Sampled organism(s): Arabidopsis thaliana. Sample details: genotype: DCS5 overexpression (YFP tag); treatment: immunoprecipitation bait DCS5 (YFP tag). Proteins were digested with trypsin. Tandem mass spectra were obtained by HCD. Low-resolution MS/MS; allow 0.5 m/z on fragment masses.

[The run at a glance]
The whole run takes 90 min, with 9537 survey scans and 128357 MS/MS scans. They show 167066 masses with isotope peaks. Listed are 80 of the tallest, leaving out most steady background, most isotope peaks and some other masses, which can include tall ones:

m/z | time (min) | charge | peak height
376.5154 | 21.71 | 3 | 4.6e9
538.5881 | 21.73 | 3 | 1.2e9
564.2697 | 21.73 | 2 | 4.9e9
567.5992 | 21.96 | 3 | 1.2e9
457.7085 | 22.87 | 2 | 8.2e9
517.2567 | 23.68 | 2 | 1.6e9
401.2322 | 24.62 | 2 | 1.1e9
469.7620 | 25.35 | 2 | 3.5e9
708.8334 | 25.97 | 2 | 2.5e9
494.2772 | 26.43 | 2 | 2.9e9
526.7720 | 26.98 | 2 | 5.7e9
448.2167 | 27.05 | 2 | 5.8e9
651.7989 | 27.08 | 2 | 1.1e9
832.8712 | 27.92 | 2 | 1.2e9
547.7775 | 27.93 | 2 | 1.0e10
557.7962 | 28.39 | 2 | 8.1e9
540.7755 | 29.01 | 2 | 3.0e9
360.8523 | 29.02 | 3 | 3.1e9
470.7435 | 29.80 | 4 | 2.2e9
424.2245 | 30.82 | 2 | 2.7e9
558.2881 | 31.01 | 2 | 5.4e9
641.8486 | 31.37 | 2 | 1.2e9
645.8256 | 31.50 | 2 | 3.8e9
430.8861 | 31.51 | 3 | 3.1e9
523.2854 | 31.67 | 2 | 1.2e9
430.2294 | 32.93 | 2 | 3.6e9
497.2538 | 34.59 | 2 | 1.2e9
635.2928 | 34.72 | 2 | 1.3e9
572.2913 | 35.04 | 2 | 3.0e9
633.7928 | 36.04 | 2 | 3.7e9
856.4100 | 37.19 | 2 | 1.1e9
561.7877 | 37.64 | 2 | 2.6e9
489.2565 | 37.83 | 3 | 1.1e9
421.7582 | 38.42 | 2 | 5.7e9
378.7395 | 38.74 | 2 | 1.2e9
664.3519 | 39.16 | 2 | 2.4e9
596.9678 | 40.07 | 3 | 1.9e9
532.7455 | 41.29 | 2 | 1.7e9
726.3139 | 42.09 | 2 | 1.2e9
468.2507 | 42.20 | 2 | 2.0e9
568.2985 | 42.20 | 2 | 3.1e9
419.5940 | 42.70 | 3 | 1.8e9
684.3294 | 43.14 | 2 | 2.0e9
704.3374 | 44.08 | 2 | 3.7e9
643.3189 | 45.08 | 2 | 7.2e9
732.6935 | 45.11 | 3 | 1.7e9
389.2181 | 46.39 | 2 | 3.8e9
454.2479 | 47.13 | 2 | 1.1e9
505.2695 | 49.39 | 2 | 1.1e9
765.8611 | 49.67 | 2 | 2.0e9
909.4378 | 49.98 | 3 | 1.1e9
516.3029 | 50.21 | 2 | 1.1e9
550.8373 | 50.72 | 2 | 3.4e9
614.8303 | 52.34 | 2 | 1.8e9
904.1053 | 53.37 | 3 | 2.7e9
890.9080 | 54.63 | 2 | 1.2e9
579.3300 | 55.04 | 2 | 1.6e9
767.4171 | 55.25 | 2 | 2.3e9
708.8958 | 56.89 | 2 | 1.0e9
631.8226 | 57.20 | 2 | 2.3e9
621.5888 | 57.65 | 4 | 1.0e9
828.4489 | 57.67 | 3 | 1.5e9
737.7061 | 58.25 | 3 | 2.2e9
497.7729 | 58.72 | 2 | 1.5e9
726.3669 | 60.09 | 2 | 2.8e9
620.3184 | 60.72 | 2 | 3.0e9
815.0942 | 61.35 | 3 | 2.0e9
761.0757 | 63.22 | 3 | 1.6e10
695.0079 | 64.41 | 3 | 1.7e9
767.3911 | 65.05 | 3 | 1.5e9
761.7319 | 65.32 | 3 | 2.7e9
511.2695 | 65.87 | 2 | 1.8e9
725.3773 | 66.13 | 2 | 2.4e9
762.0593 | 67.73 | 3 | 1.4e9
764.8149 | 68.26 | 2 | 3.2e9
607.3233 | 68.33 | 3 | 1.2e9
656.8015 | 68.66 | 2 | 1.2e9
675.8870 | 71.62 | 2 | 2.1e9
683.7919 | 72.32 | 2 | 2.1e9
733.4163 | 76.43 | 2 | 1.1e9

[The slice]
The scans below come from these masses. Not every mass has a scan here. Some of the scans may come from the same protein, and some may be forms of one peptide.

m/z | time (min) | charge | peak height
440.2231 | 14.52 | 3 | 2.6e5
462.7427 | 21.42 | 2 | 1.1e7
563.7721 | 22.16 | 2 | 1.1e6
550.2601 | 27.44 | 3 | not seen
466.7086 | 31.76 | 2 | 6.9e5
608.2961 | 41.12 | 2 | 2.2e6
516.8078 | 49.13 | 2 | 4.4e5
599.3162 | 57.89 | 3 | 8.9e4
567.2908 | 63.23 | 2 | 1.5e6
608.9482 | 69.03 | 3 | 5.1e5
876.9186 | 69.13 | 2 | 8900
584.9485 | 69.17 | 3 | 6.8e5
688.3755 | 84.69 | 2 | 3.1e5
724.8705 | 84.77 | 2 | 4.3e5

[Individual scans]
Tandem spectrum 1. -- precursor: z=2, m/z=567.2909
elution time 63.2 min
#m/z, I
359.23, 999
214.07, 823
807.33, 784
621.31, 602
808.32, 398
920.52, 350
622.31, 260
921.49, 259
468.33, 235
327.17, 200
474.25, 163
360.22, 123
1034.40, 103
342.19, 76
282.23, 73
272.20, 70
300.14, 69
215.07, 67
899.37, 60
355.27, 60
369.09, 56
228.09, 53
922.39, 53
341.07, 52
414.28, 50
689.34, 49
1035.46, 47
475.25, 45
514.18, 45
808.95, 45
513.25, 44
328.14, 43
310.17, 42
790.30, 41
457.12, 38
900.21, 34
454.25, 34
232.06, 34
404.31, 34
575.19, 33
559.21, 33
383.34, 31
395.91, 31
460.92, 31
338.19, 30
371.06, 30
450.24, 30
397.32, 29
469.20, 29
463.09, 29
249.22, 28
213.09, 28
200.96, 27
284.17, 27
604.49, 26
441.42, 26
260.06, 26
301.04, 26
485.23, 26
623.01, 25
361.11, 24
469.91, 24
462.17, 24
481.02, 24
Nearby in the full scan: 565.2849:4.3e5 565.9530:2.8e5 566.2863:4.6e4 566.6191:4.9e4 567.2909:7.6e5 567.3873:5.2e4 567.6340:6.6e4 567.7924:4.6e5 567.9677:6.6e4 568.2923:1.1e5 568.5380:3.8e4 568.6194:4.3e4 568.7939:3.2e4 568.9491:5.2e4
Proposed peptide: VNLWFDPSR (confidence 99%)
Explained peaks: 359.23 is y3, 474.25 is y4, 621.31 is y5, 807.33 is y6, 920.52 is y7, 1034.40 is y8, 214.07 is b2, 327.17 is b3, 513.25 is b4, 342.19 is y3-17, 790.30 is y6-17, 310.17 is b3-17, 360.22 is y3 M+1, 475.25 is y4 M+1, 622.31 is y5 M+1, 808.32 is y6 M+1, 921.49 is y7 M+1, 1035.46 is y8 M+1

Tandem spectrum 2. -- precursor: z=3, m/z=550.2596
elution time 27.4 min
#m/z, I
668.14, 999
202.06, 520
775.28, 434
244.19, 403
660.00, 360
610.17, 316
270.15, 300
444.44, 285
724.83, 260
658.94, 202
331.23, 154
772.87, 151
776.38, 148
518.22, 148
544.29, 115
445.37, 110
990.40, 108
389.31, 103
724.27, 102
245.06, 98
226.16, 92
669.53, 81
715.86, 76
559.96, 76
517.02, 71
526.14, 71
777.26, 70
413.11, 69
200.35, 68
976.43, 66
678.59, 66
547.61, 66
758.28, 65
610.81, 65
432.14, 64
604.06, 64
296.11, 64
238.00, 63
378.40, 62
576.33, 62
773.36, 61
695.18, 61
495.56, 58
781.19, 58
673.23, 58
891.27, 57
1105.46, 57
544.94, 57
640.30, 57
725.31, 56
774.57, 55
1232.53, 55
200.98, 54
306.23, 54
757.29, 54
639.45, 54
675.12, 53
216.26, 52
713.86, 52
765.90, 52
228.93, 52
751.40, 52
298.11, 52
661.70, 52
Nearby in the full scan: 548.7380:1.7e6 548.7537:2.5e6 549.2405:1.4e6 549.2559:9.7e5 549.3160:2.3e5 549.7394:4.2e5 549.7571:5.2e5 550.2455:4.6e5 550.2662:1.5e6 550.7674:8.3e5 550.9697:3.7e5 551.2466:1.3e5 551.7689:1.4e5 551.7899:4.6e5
Proposed peptide: SNIDNDSKDTDLSPK (confidence 99%)
Explained peaks: 244.19 is y2, 331.23 is y3, 444.44 is y4, 775.28 is y7, 990.40 is y9, 1105.46 is y10, 610.17 is y11(2+), 668.14 is y12(2+), 724.83 is y13(2+), 202.06 is b2, 660.00 is b12(2+), 226.16 is y2-18, 658.94 is y12-18(2+), 298.11 is b3-17, 413.11 is b4-17, 526.14 is b5-18, 445.37 is y4 M+1, 776.38 is y7 M+1

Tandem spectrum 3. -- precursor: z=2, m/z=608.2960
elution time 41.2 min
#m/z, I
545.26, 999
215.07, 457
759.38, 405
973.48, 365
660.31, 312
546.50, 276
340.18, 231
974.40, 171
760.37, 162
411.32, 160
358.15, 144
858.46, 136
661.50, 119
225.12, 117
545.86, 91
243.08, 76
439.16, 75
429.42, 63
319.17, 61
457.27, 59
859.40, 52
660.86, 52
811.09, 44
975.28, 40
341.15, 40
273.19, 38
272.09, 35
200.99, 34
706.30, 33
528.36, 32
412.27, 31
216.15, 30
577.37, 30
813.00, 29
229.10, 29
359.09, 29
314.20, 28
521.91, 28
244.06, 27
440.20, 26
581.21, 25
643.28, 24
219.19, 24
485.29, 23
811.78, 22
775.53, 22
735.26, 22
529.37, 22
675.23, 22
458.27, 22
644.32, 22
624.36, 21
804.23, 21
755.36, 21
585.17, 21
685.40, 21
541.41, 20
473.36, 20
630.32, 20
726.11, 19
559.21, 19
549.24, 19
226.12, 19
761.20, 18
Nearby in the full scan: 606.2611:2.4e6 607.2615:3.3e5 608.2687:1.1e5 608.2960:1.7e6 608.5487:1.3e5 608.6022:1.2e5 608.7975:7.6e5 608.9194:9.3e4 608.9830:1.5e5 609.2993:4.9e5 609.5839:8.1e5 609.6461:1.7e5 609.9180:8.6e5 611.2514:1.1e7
Proposed peptide: EIDVVDPESGR (confidence 99%)
Explained peaks: 319.17 is y3, 545.26 is y5, 273.19 is y5(2+), 660.31 is y6, 759.38 is y7, 858.46 is y8, 973.48 is y9, 243.08 is b2, 358.15 is b3, 457.27 is b4, 225.12 is b2-18, 340.18 is b3-18, 439.16 is b4-18, 215.07 is a2, 359.09 is b3 M+1, 440.20 is b4-18 M+1, 458.27 is b4 M+1, 760.37 is y7 M+1, 859.40 is y8 M+1, 974.40 is y9 M+1

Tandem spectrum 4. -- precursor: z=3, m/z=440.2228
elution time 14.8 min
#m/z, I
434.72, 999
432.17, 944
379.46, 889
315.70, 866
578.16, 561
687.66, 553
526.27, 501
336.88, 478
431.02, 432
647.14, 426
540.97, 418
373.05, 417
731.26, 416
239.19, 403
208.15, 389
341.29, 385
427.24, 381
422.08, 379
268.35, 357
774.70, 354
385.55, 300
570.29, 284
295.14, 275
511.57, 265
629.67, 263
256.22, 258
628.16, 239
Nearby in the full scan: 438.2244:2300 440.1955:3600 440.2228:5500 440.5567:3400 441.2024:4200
Proposed peptide: no peptide assigned

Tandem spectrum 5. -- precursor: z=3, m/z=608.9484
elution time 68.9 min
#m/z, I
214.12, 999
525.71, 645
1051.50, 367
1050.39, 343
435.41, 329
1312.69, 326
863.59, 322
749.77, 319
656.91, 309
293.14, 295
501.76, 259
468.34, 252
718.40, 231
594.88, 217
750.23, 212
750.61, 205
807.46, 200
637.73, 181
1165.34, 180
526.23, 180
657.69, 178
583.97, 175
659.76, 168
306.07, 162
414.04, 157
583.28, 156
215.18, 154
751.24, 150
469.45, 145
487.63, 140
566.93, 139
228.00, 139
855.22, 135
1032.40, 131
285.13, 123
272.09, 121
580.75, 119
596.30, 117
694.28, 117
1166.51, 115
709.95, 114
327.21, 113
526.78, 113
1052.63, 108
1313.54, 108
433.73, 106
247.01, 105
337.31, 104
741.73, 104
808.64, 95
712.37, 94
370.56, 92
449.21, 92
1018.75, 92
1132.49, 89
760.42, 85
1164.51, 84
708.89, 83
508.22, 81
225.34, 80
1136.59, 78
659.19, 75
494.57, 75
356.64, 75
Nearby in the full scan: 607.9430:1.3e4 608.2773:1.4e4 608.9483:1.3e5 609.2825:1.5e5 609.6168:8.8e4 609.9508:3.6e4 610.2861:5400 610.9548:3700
Compared with scan 1, this peptide measures about 691.26 Da heavier. The peaks in common include scan 1's b2 and b3. Moved by the same mass: scan 1's y3 to 1050.39 (y8 here), y4 to 1165.34 (y9 here), y5 to 1312.69 (y10 here).
Proposed peptide: VNLWFDPSRDFHEY (confidence 99%)
Explained peaks: 433.73 is y6(2+), 1050.39 is y8, 525.71 is y8(2+), 1165.34 is y9, 583.28 is y9(2+), 1312.69 is y10, 656.91 is y10(2+), 749.77 is y11(2+), 863.59 is y13(2+), 214.12 is b2, 327.21 is b3, 293.14 is y2-18, 468.34 is y7-18(2+), 1166.51 is y9 M+1, 1313.54 is y10 M+1

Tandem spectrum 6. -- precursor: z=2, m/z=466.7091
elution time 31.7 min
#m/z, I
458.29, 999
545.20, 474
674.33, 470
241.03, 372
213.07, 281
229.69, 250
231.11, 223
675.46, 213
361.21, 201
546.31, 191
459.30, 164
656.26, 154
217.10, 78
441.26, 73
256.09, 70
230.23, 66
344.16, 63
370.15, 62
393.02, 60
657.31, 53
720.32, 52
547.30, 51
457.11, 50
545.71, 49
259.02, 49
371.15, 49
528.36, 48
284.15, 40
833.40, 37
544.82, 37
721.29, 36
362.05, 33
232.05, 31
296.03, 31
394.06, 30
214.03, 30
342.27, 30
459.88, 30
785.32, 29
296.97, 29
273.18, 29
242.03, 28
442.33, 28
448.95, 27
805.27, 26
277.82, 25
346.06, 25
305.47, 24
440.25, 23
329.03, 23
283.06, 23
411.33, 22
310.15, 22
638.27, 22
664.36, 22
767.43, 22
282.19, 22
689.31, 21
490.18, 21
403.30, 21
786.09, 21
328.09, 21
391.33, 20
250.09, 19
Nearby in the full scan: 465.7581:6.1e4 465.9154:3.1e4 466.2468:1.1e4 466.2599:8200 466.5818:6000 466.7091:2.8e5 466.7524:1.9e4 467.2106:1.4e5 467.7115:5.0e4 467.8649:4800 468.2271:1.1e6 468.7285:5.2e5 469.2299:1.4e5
Proposed peptide: EEESPWR (confidence 95%)
Explained peaks: 361.21 is y2, 545.20 is y4, 674.33 is y5, 259.02 is b2, 344.16 is y2-17, 440.25 is y3-18, 441.26 is y3-17, 656.26 is y5-18, 785.32 is y6-18, 241.03 is b2-18, 370.15 is b3-18, 457.11 is b4-18, 231.11 is a2, 362.05 is y2 M+1, 442.33 is y3-17 M+1, 675.46 is y5 M+1

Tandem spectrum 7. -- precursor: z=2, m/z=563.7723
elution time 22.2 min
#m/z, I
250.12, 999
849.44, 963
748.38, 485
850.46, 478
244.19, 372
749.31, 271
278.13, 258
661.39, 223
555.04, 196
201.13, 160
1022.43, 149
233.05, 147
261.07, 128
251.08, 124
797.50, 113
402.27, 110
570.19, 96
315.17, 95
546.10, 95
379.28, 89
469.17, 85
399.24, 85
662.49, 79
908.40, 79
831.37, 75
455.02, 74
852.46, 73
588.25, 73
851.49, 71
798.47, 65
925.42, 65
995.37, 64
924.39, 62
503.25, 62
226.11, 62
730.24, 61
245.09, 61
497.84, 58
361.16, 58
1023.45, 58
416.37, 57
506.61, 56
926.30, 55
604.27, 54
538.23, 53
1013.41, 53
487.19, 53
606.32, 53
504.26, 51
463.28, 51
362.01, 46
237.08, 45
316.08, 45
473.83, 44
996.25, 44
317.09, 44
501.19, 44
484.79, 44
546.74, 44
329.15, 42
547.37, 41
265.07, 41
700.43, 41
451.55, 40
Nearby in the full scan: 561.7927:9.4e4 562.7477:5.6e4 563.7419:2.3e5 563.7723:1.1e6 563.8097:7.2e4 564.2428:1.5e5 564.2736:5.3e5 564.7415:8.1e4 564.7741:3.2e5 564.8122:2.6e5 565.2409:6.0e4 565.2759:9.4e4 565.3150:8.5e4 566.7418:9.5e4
Proposed peptide: NYTSGTTSAPK (confidence 99%)
Explained peaks: 244.19 is y2, 315.17 is y3, 402.27 is y4, 503.25 is y5, 604.27 is y6, 661.39 is y7, 748.38 is y8, 849.44 is y9, 278.13 is b2, 379.28 is b3, 226.11 is y2-18, 831.37 is y9-18, 261.07 is b2-17, 361.16 is b3-18, 606.32 is b6-18, 250.12 is a2, 555.04 is parent-18(2+), 662.49 is y7 M+1, 749.31 is y8 M+1, 850.46 is y9 M+1

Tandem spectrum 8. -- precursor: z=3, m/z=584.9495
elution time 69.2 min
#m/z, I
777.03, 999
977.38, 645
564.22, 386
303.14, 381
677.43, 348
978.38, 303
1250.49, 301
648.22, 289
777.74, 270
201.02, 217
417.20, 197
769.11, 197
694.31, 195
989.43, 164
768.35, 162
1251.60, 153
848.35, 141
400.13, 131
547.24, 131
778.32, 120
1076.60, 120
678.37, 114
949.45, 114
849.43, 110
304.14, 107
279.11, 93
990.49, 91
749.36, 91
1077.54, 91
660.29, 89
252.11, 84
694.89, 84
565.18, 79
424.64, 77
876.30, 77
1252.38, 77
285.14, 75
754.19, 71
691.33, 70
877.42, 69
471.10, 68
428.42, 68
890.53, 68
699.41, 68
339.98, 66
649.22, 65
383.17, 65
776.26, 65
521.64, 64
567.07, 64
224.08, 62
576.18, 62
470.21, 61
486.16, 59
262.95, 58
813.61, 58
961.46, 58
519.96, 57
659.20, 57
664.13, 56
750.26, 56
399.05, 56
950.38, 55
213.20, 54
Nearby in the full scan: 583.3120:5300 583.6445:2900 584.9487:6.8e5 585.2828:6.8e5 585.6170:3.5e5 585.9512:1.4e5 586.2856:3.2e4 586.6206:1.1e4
Proposed peptide: SLGGRDFDEVLFNHF (confidence 99%)
Explained peaks: 303.14 is y2, 417.20 is y3, 564.22 is y4, 677.43 is y5, 777.03 is y13(2+), 201.02 is b2, 848.35 is b8, 424.64 is b8(2+), 977.38 is b9, 1076.60 is b10, 285.14 is y2-18, 400.13 is y3-17, 547.24 is y4-17, 768.35 is y13-17(2+) or y13-18(2+), 565.18 is y4 M+1, 678.37 is y5 M+1, 978.38 is b9 M+1, 1077.54 is b10 M+1

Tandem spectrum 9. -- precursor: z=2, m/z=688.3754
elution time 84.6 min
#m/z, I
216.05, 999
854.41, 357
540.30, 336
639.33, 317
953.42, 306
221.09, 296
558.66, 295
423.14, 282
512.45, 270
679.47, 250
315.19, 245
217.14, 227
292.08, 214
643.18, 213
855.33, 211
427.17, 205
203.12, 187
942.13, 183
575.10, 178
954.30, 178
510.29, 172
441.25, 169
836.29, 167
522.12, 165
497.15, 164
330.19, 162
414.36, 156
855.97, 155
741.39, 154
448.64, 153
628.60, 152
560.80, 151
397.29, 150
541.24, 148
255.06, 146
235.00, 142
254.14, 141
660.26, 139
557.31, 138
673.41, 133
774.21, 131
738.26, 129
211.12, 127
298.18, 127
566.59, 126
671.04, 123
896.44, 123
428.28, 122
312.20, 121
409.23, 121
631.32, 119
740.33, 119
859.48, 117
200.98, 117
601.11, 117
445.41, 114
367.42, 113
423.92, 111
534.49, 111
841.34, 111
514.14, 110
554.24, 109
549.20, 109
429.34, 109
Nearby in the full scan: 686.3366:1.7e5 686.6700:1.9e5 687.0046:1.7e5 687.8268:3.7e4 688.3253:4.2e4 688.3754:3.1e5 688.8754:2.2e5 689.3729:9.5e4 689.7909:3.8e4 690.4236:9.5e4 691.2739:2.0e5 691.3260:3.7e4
Proposed peptide: TNVPLSELVYGAL (confidence 98%)
Explained peaks: 203.12 is y2, 423.14 is y4, 522.12 is y5, 216.05 is b2, 315.19 is b3, 741.39 is b7, 854.41 is b8, 953.42 is b9, 298.18 is b3-17, 679.47 is parent-18(2+), 855.33 is b8 M+1, 954.30 is b9 M+1

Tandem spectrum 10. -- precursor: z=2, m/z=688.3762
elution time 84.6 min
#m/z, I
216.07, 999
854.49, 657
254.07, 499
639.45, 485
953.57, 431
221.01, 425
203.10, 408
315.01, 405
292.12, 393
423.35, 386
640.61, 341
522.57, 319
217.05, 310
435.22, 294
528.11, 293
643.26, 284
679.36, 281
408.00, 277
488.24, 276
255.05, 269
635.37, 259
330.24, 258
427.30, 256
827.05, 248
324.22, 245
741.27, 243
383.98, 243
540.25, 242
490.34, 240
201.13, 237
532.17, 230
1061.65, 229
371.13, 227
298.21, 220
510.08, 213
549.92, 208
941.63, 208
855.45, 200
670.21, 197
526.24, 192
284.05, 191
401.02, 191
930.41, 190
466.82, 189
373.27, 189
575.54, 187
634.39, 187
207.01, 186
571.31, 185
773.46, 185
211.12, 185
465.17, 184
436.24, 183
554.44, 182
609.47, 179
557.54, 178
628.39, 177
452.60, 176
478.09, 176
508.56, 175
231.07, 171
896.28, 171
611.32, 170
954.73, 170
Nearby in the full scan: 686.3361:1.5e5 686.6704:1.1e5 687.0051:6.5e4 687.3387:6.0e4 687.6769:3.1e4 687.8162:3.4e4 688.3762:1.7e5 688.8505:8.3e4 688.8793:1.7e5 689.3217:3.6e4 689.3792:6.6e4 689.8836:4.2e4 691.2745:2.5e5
The same precursor as scan 9 and at about the same time. Recurring here: scan 9's b2, b8, b9, y2 and y4.
Proposed peptide: TNVPLSELVYGAL (confidence 95%)
Explained peaks: 203.10 is y2, 423.35 is y4, 635.37 is y6, 1061.65 is y10, 216.07 is b2, 854.49 is b8, 953.57 is b9, 298.21 is b3-17, 679.36 is parent-18(2+), 855.45 is b8 M+1, 954.73 is b9 M+1

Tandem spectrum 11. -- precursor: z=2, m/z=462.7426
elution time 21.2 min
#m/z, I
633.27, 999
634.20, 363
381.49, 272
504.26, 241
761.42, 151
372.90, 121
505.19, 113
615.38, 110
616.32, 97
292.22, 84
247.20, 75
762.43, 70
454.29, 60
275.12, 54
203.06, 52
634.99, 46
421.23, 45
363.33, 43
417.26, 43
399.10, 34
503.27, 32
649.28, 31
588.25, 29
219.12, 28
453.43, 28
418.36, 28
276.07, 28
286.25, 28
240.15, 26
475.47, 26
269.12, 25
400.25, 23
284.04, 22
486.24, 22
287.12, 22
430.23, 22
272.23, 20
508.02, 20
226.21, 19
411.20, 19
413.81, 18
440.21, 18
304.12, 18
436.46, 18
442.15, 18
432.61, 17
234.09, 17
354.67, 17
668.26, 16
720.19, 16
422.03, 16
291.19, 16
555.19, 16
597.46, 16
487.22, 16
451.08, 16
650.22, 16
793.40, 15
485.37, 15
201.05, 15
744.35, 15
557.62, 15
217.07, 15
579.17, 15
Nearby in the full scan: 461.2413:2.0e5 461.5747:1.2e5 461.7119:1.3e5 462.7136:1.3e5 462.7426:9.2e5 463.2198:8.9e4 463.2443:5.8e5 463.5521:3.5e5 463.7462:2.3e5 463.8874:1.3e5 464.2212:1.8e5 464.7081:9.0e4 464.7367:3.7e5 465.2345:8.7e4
Proposed peptide: YKESLER (confidence 99%)
Explained peaks: 417.26 is y3, 504.26 is y4, 633.27 is y5, 761.42 is y6, 381.49 is y6(2+), 292.22 is b2, 421.23 is b3, 286.25 is y2-18, 486.24 is y4-18, 615.38 is y5-18, 275.12 is b2-17, 634.20 is y5 M+1, 762.43 is y6 M+1

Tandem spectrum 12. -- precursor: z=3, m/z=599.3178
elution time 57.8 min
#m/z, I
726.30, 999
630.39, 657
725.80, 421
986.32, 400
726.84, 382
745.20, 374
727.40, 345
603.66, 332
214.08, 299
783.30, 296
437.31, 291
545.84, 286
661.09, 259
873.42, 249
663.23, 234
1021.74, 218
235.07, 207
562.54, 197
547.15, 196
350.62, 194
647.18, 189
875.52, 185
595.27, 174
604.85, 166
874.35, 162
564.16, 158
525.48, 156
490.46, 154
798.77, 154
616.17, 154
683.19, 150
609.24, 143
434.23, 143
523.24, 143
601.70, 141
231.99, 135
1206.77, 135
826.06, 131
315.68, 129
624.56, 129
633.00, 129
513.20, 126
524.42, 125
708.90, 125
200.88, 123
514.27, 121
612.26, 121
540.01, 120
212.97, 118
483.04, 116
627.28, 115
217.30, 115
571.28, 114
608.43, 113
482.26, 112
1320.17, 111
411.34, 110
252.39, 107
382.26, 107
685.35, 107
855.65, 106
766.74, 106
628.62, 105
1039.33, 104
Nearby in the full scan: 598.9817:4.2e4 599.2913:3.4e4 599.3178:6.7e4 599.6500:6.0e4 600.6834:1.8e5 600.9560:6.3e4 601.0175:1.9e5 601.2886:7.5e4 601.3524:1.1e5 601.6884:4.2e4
Proposed peptide: GSSIMLGYLKDPVGTEK isolated at M+1 (confidence 99%)
Explained peaks: 434.23 is y4, 630.39 is y6, 315.68 is y6(2+), 745.20 is y7, 873.42 is y8, 437.31 is y8(2+), 986.32 is y9, 603.66 is y11(2+), 726.30 is y13(2+), 826.06 is y15(2+), 231.99 is b3, 612.26 is y6-18, 214.08 is b3-18, 571.28 is b6-18, 874.35 is y8 M+1

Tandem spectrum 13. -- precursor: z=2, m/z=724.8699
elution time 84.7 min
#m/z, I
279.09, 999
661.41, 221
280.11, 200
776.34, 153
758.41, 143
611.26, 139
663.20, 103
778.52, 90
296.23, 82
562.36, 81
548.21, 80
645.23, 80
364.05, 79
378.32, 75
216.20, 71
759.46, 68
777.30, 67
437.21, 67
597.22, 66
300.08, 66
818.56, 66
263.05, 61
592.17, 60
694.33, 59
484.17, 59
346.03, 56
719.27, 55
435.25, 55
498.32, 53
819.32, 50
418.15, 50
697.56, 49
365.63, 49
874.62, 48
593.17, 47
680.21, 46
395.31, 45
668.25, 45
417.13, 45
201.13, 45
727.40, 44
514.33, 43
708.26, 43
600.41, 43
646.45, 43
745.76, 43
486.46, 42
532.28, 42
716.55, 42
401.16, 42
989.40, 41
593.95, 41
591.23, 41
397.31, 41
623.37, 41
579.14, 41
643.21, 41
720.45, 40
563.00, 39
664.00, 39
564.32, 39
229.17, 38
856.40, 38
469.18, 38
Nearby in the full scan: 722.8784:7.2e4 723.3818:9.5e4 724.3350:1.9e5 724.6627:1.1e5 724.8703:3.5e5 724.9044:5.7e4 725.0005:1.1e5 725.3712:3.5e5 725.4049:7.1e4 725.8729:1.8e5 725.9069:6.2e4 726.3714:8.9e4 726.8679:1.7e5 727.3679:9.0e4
Proposed peptide: DM[Oxidation]TALDIPVVVPY (confidence 99%)
Explained peaks: 279.09 is y2, 378.32 is y3, 263.05 is b2, 364.05 is b3, 435.25 is b4, 548.21 is b5, 663.20 is b6, 776.34 is b7, 346.03 is b3-18, 417.13 is b4-18, 645.23 is b6-18, 758.41 is b7-18, 664.00 is b6 M+1, 759.46 is b7-18 M+1, 777.30 is b7 M+1

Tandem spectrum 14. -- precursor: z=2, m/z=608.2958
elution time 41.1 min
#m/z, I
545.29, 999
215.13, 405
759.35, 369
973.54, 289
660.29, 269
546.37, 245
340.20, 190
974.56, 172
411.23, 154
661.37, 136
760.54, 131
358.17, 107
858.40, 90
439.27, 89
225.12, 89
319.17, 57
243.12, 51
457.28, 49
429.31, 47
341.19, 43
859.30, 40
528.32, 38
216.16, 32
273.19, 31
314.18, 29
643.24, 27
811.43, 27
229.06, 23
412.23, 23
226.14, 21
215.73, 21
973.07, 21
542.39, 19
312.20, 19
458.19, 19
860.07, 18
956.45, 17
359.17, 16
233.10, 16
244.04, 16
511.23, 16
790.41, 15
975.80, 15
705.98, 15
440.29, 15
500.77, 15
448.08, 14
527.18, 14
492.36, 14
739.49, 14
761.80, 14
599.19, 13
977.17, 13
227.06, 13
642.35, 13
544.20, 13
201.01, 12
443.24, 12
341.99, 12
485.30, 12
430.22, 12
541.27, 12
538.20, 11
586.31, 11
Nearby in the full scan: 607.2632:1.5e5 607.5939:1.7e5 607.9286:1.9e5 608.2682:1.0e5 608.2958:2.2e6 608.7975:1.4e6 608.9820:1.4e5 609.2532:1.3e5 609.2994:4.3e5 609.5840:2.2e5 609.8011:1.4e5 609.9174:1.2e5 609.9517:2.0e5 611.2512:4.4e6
Same precursor as scan 3 and at about the same time. The peaks in common include scan 3's b4, y3, y5, y5(2+), y6, y7, y8 and y9.
Proposed peptide: EIDVVDPESGR (confidence 99%)
Explained peaks: 319.17 is y3, 545.29 is y5, 273.19 is y5(2+), 660.29 is y6, 759.35 is y7, 858.40 is y8, 973.54 is y9, 243.12 is b2, 358.17 is b3, 457.28 is b4, 225.12 is b2-18, 340.20 is b3-18, 439.27 is b4-18, 215.13 is a2, 429.31 is a4, 359.17 is b3 M+1, 440.29 is b4-18 M+1, 458.19 is b4 M+1, 546.37 is y5 M+1, 661.37 is y6 M+1, 760.54 is y7 M+1, 859.30 is y8 M+1, 974.56 is y9 M+1

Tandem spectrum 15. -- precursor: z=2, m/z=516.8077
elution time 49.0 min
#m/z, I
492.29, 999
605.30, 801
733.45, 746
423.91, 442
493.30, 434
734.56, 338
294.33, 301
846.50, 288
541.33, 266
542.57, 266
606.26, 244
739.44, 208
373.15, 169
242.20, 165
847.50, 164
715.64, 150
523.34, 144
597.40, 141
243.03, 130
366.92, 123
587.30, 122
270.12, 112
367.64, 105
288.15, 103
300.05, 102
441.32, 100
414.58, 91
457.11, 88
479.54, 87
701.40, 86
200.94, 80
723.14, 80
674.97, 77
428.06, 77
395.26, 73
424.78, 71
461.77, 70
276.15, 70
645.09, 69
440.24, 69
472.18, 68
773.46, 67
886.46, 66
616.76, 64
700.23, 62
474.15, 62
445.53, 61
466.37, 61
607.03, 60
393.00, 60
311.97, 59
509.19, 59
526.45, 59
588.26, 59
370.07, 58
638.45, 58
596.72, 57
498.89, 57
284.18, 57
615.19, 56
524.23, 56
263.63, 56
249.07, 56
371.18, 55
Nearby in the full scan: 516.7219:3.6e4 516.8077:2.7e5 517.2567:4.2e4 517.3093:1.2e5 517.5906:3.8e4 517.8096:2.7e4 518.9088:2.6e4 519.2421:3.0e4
Proposed peptide: GEIKLPTFK (confidence 99%)
Explained peaks: 395.26 is y3, 492.29 is y4, 605.30 is y5, 733.45 is y6, 846.50 is y7, 423.91 is y7(2+), 300.05 is b3, 541.33 is b5, 638.45 is b6, 739.44 is b7, 886.46 is b8, 276.15 is y2-18, 523.34 is b5-18, 294.33 is y2 or y5-18(2+), 493.30 is y4 M+1, 606.26 is y5 M+1, 734.56 is y6 M+1, 847.50 is y7 M+1

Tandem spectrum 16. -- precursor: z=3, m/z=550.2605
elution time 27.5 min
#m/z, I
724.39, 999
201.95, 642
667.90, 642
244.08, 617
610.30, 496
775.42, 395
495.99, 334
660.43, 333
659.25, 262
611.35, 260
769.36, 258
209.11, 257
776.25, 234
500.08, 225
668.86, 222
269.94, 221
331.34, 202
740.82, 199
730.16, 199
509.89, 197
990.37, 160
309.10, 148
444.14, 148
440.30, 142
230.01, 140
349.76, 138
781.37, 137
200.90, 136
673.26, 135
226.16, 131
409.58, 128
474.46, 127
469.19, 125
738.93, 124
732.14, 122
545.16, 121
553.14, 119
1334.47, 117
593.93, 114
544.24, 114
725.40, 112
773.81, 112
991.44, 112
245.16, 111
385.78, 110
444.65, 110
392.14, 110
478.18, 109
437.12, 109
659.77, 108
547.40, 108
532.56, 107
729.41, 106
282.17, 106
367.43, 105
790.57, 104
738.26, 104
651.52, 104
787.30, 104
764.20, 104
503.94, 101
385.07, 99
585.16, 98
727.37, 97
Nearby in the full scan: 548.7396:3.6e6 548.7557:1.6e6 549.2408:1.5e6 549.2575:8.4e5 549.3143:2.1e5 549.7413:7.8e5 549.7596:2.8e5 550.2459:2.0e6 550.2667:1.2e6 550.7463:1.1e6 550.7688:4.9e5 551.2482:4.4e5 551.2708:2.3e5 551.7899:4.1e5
Same precursor as scan 2 and at about the same time. Recurring here: that scan's b12(2+), y2, y4, y7, y9, y11(2+), y12(2+) and y13(2+).
Proposed peptide: SNIDNDSKDTDLSPK (confidence 99%)
Explained peaks: 244.08 is y2, 444.14 is y4, 660.43 is y6, 775.42 is y7, 990.37 is y9, 495.99 is y9(2+), 553.14 is y10(2+), 610.30 is y11(2+), 1334.47 is y12, 667.90 is y12(2+), 724.39 is y13(2+), 781.37 is y14(2+), 201.95 is b2, 659.25 is b6, 659.77 is b12(2+), 226.16 is y2-18, 776.25 is y7 M+1, 991.44 is y9 M+1

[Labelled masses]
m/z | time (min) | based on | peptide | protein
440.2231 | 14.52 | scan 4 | unlabelled | -
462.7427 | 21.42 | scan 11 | YKESLER | HSP70-15 (or a close relative)
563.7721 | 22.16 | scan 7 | NYTSGTTSAPK | AAE5 (or a close relative)
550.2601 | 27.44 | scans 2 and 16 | SNIDNDSKDTDLSPK | TPS6
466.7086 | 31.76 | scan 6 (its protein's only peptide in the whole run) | EEESPWR | hypothetical protein (A0A384LJJ6) (rests on one peptide)
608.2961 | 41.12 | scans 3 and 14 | EIDVVDPESGR | AAE5 (or a close relative)
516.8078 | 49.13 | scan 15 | GEIKLPTFK | LEA14
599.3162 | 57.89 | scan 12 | GSSIMLGYLKDPVGTEK isolated at M+1 | AAE5
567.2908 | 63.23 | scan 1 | VNLWFDPSR | XTH7
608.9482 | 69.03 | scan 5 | VNLWFDPSRDFHEY | XTH7
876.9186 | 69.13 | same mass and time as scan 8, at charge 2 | SLGGRDFDEVLFNHF | HSP70-15 (or a close relative)
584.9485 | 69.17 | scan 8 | SLGGRDFDEVLFNHF | HSP70-15 (or a close relative)
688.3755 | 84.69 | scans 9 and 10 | TNVPLSELVYGAL | HSP70-15 (or a close relative)
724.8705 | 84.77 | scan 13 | DM[Oxidation]TALDIPVVVPY | LEA14

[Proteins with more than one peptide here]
- Scans 1 and 5: 2 peptides of Probable xyloglucan endotransglucosylase/hydrolase protein 7 (XTH7, Q8LER3). These scans cover residues 141-154 of its 293 residues.
- Scans 3, 7, 12 and 14: 3 peptides of Probable acyl-activating enzyme 5, peroxisomal (AAE5, Q9FFE6). These scans cover residues 191-201, 370-380 and 396-412 of its 552 residues. 2 of the peptides could also come from a close relative.
- Scans 8, 9, 10 and 11: 3 peptides of Heat shock 70 kDa protein 15 (HSP70-15, F4HQD4). These scans cover residues 228-242, 582-594 and 694-700 of its 831 residues. Each could also come from a close relative.
- Scans 13 and 15: 2 peptides of Probable desiccation-related protein LEA14 (LEA14, O03983). These scans cover residues 86-98 and 140-148 of its 151 residues.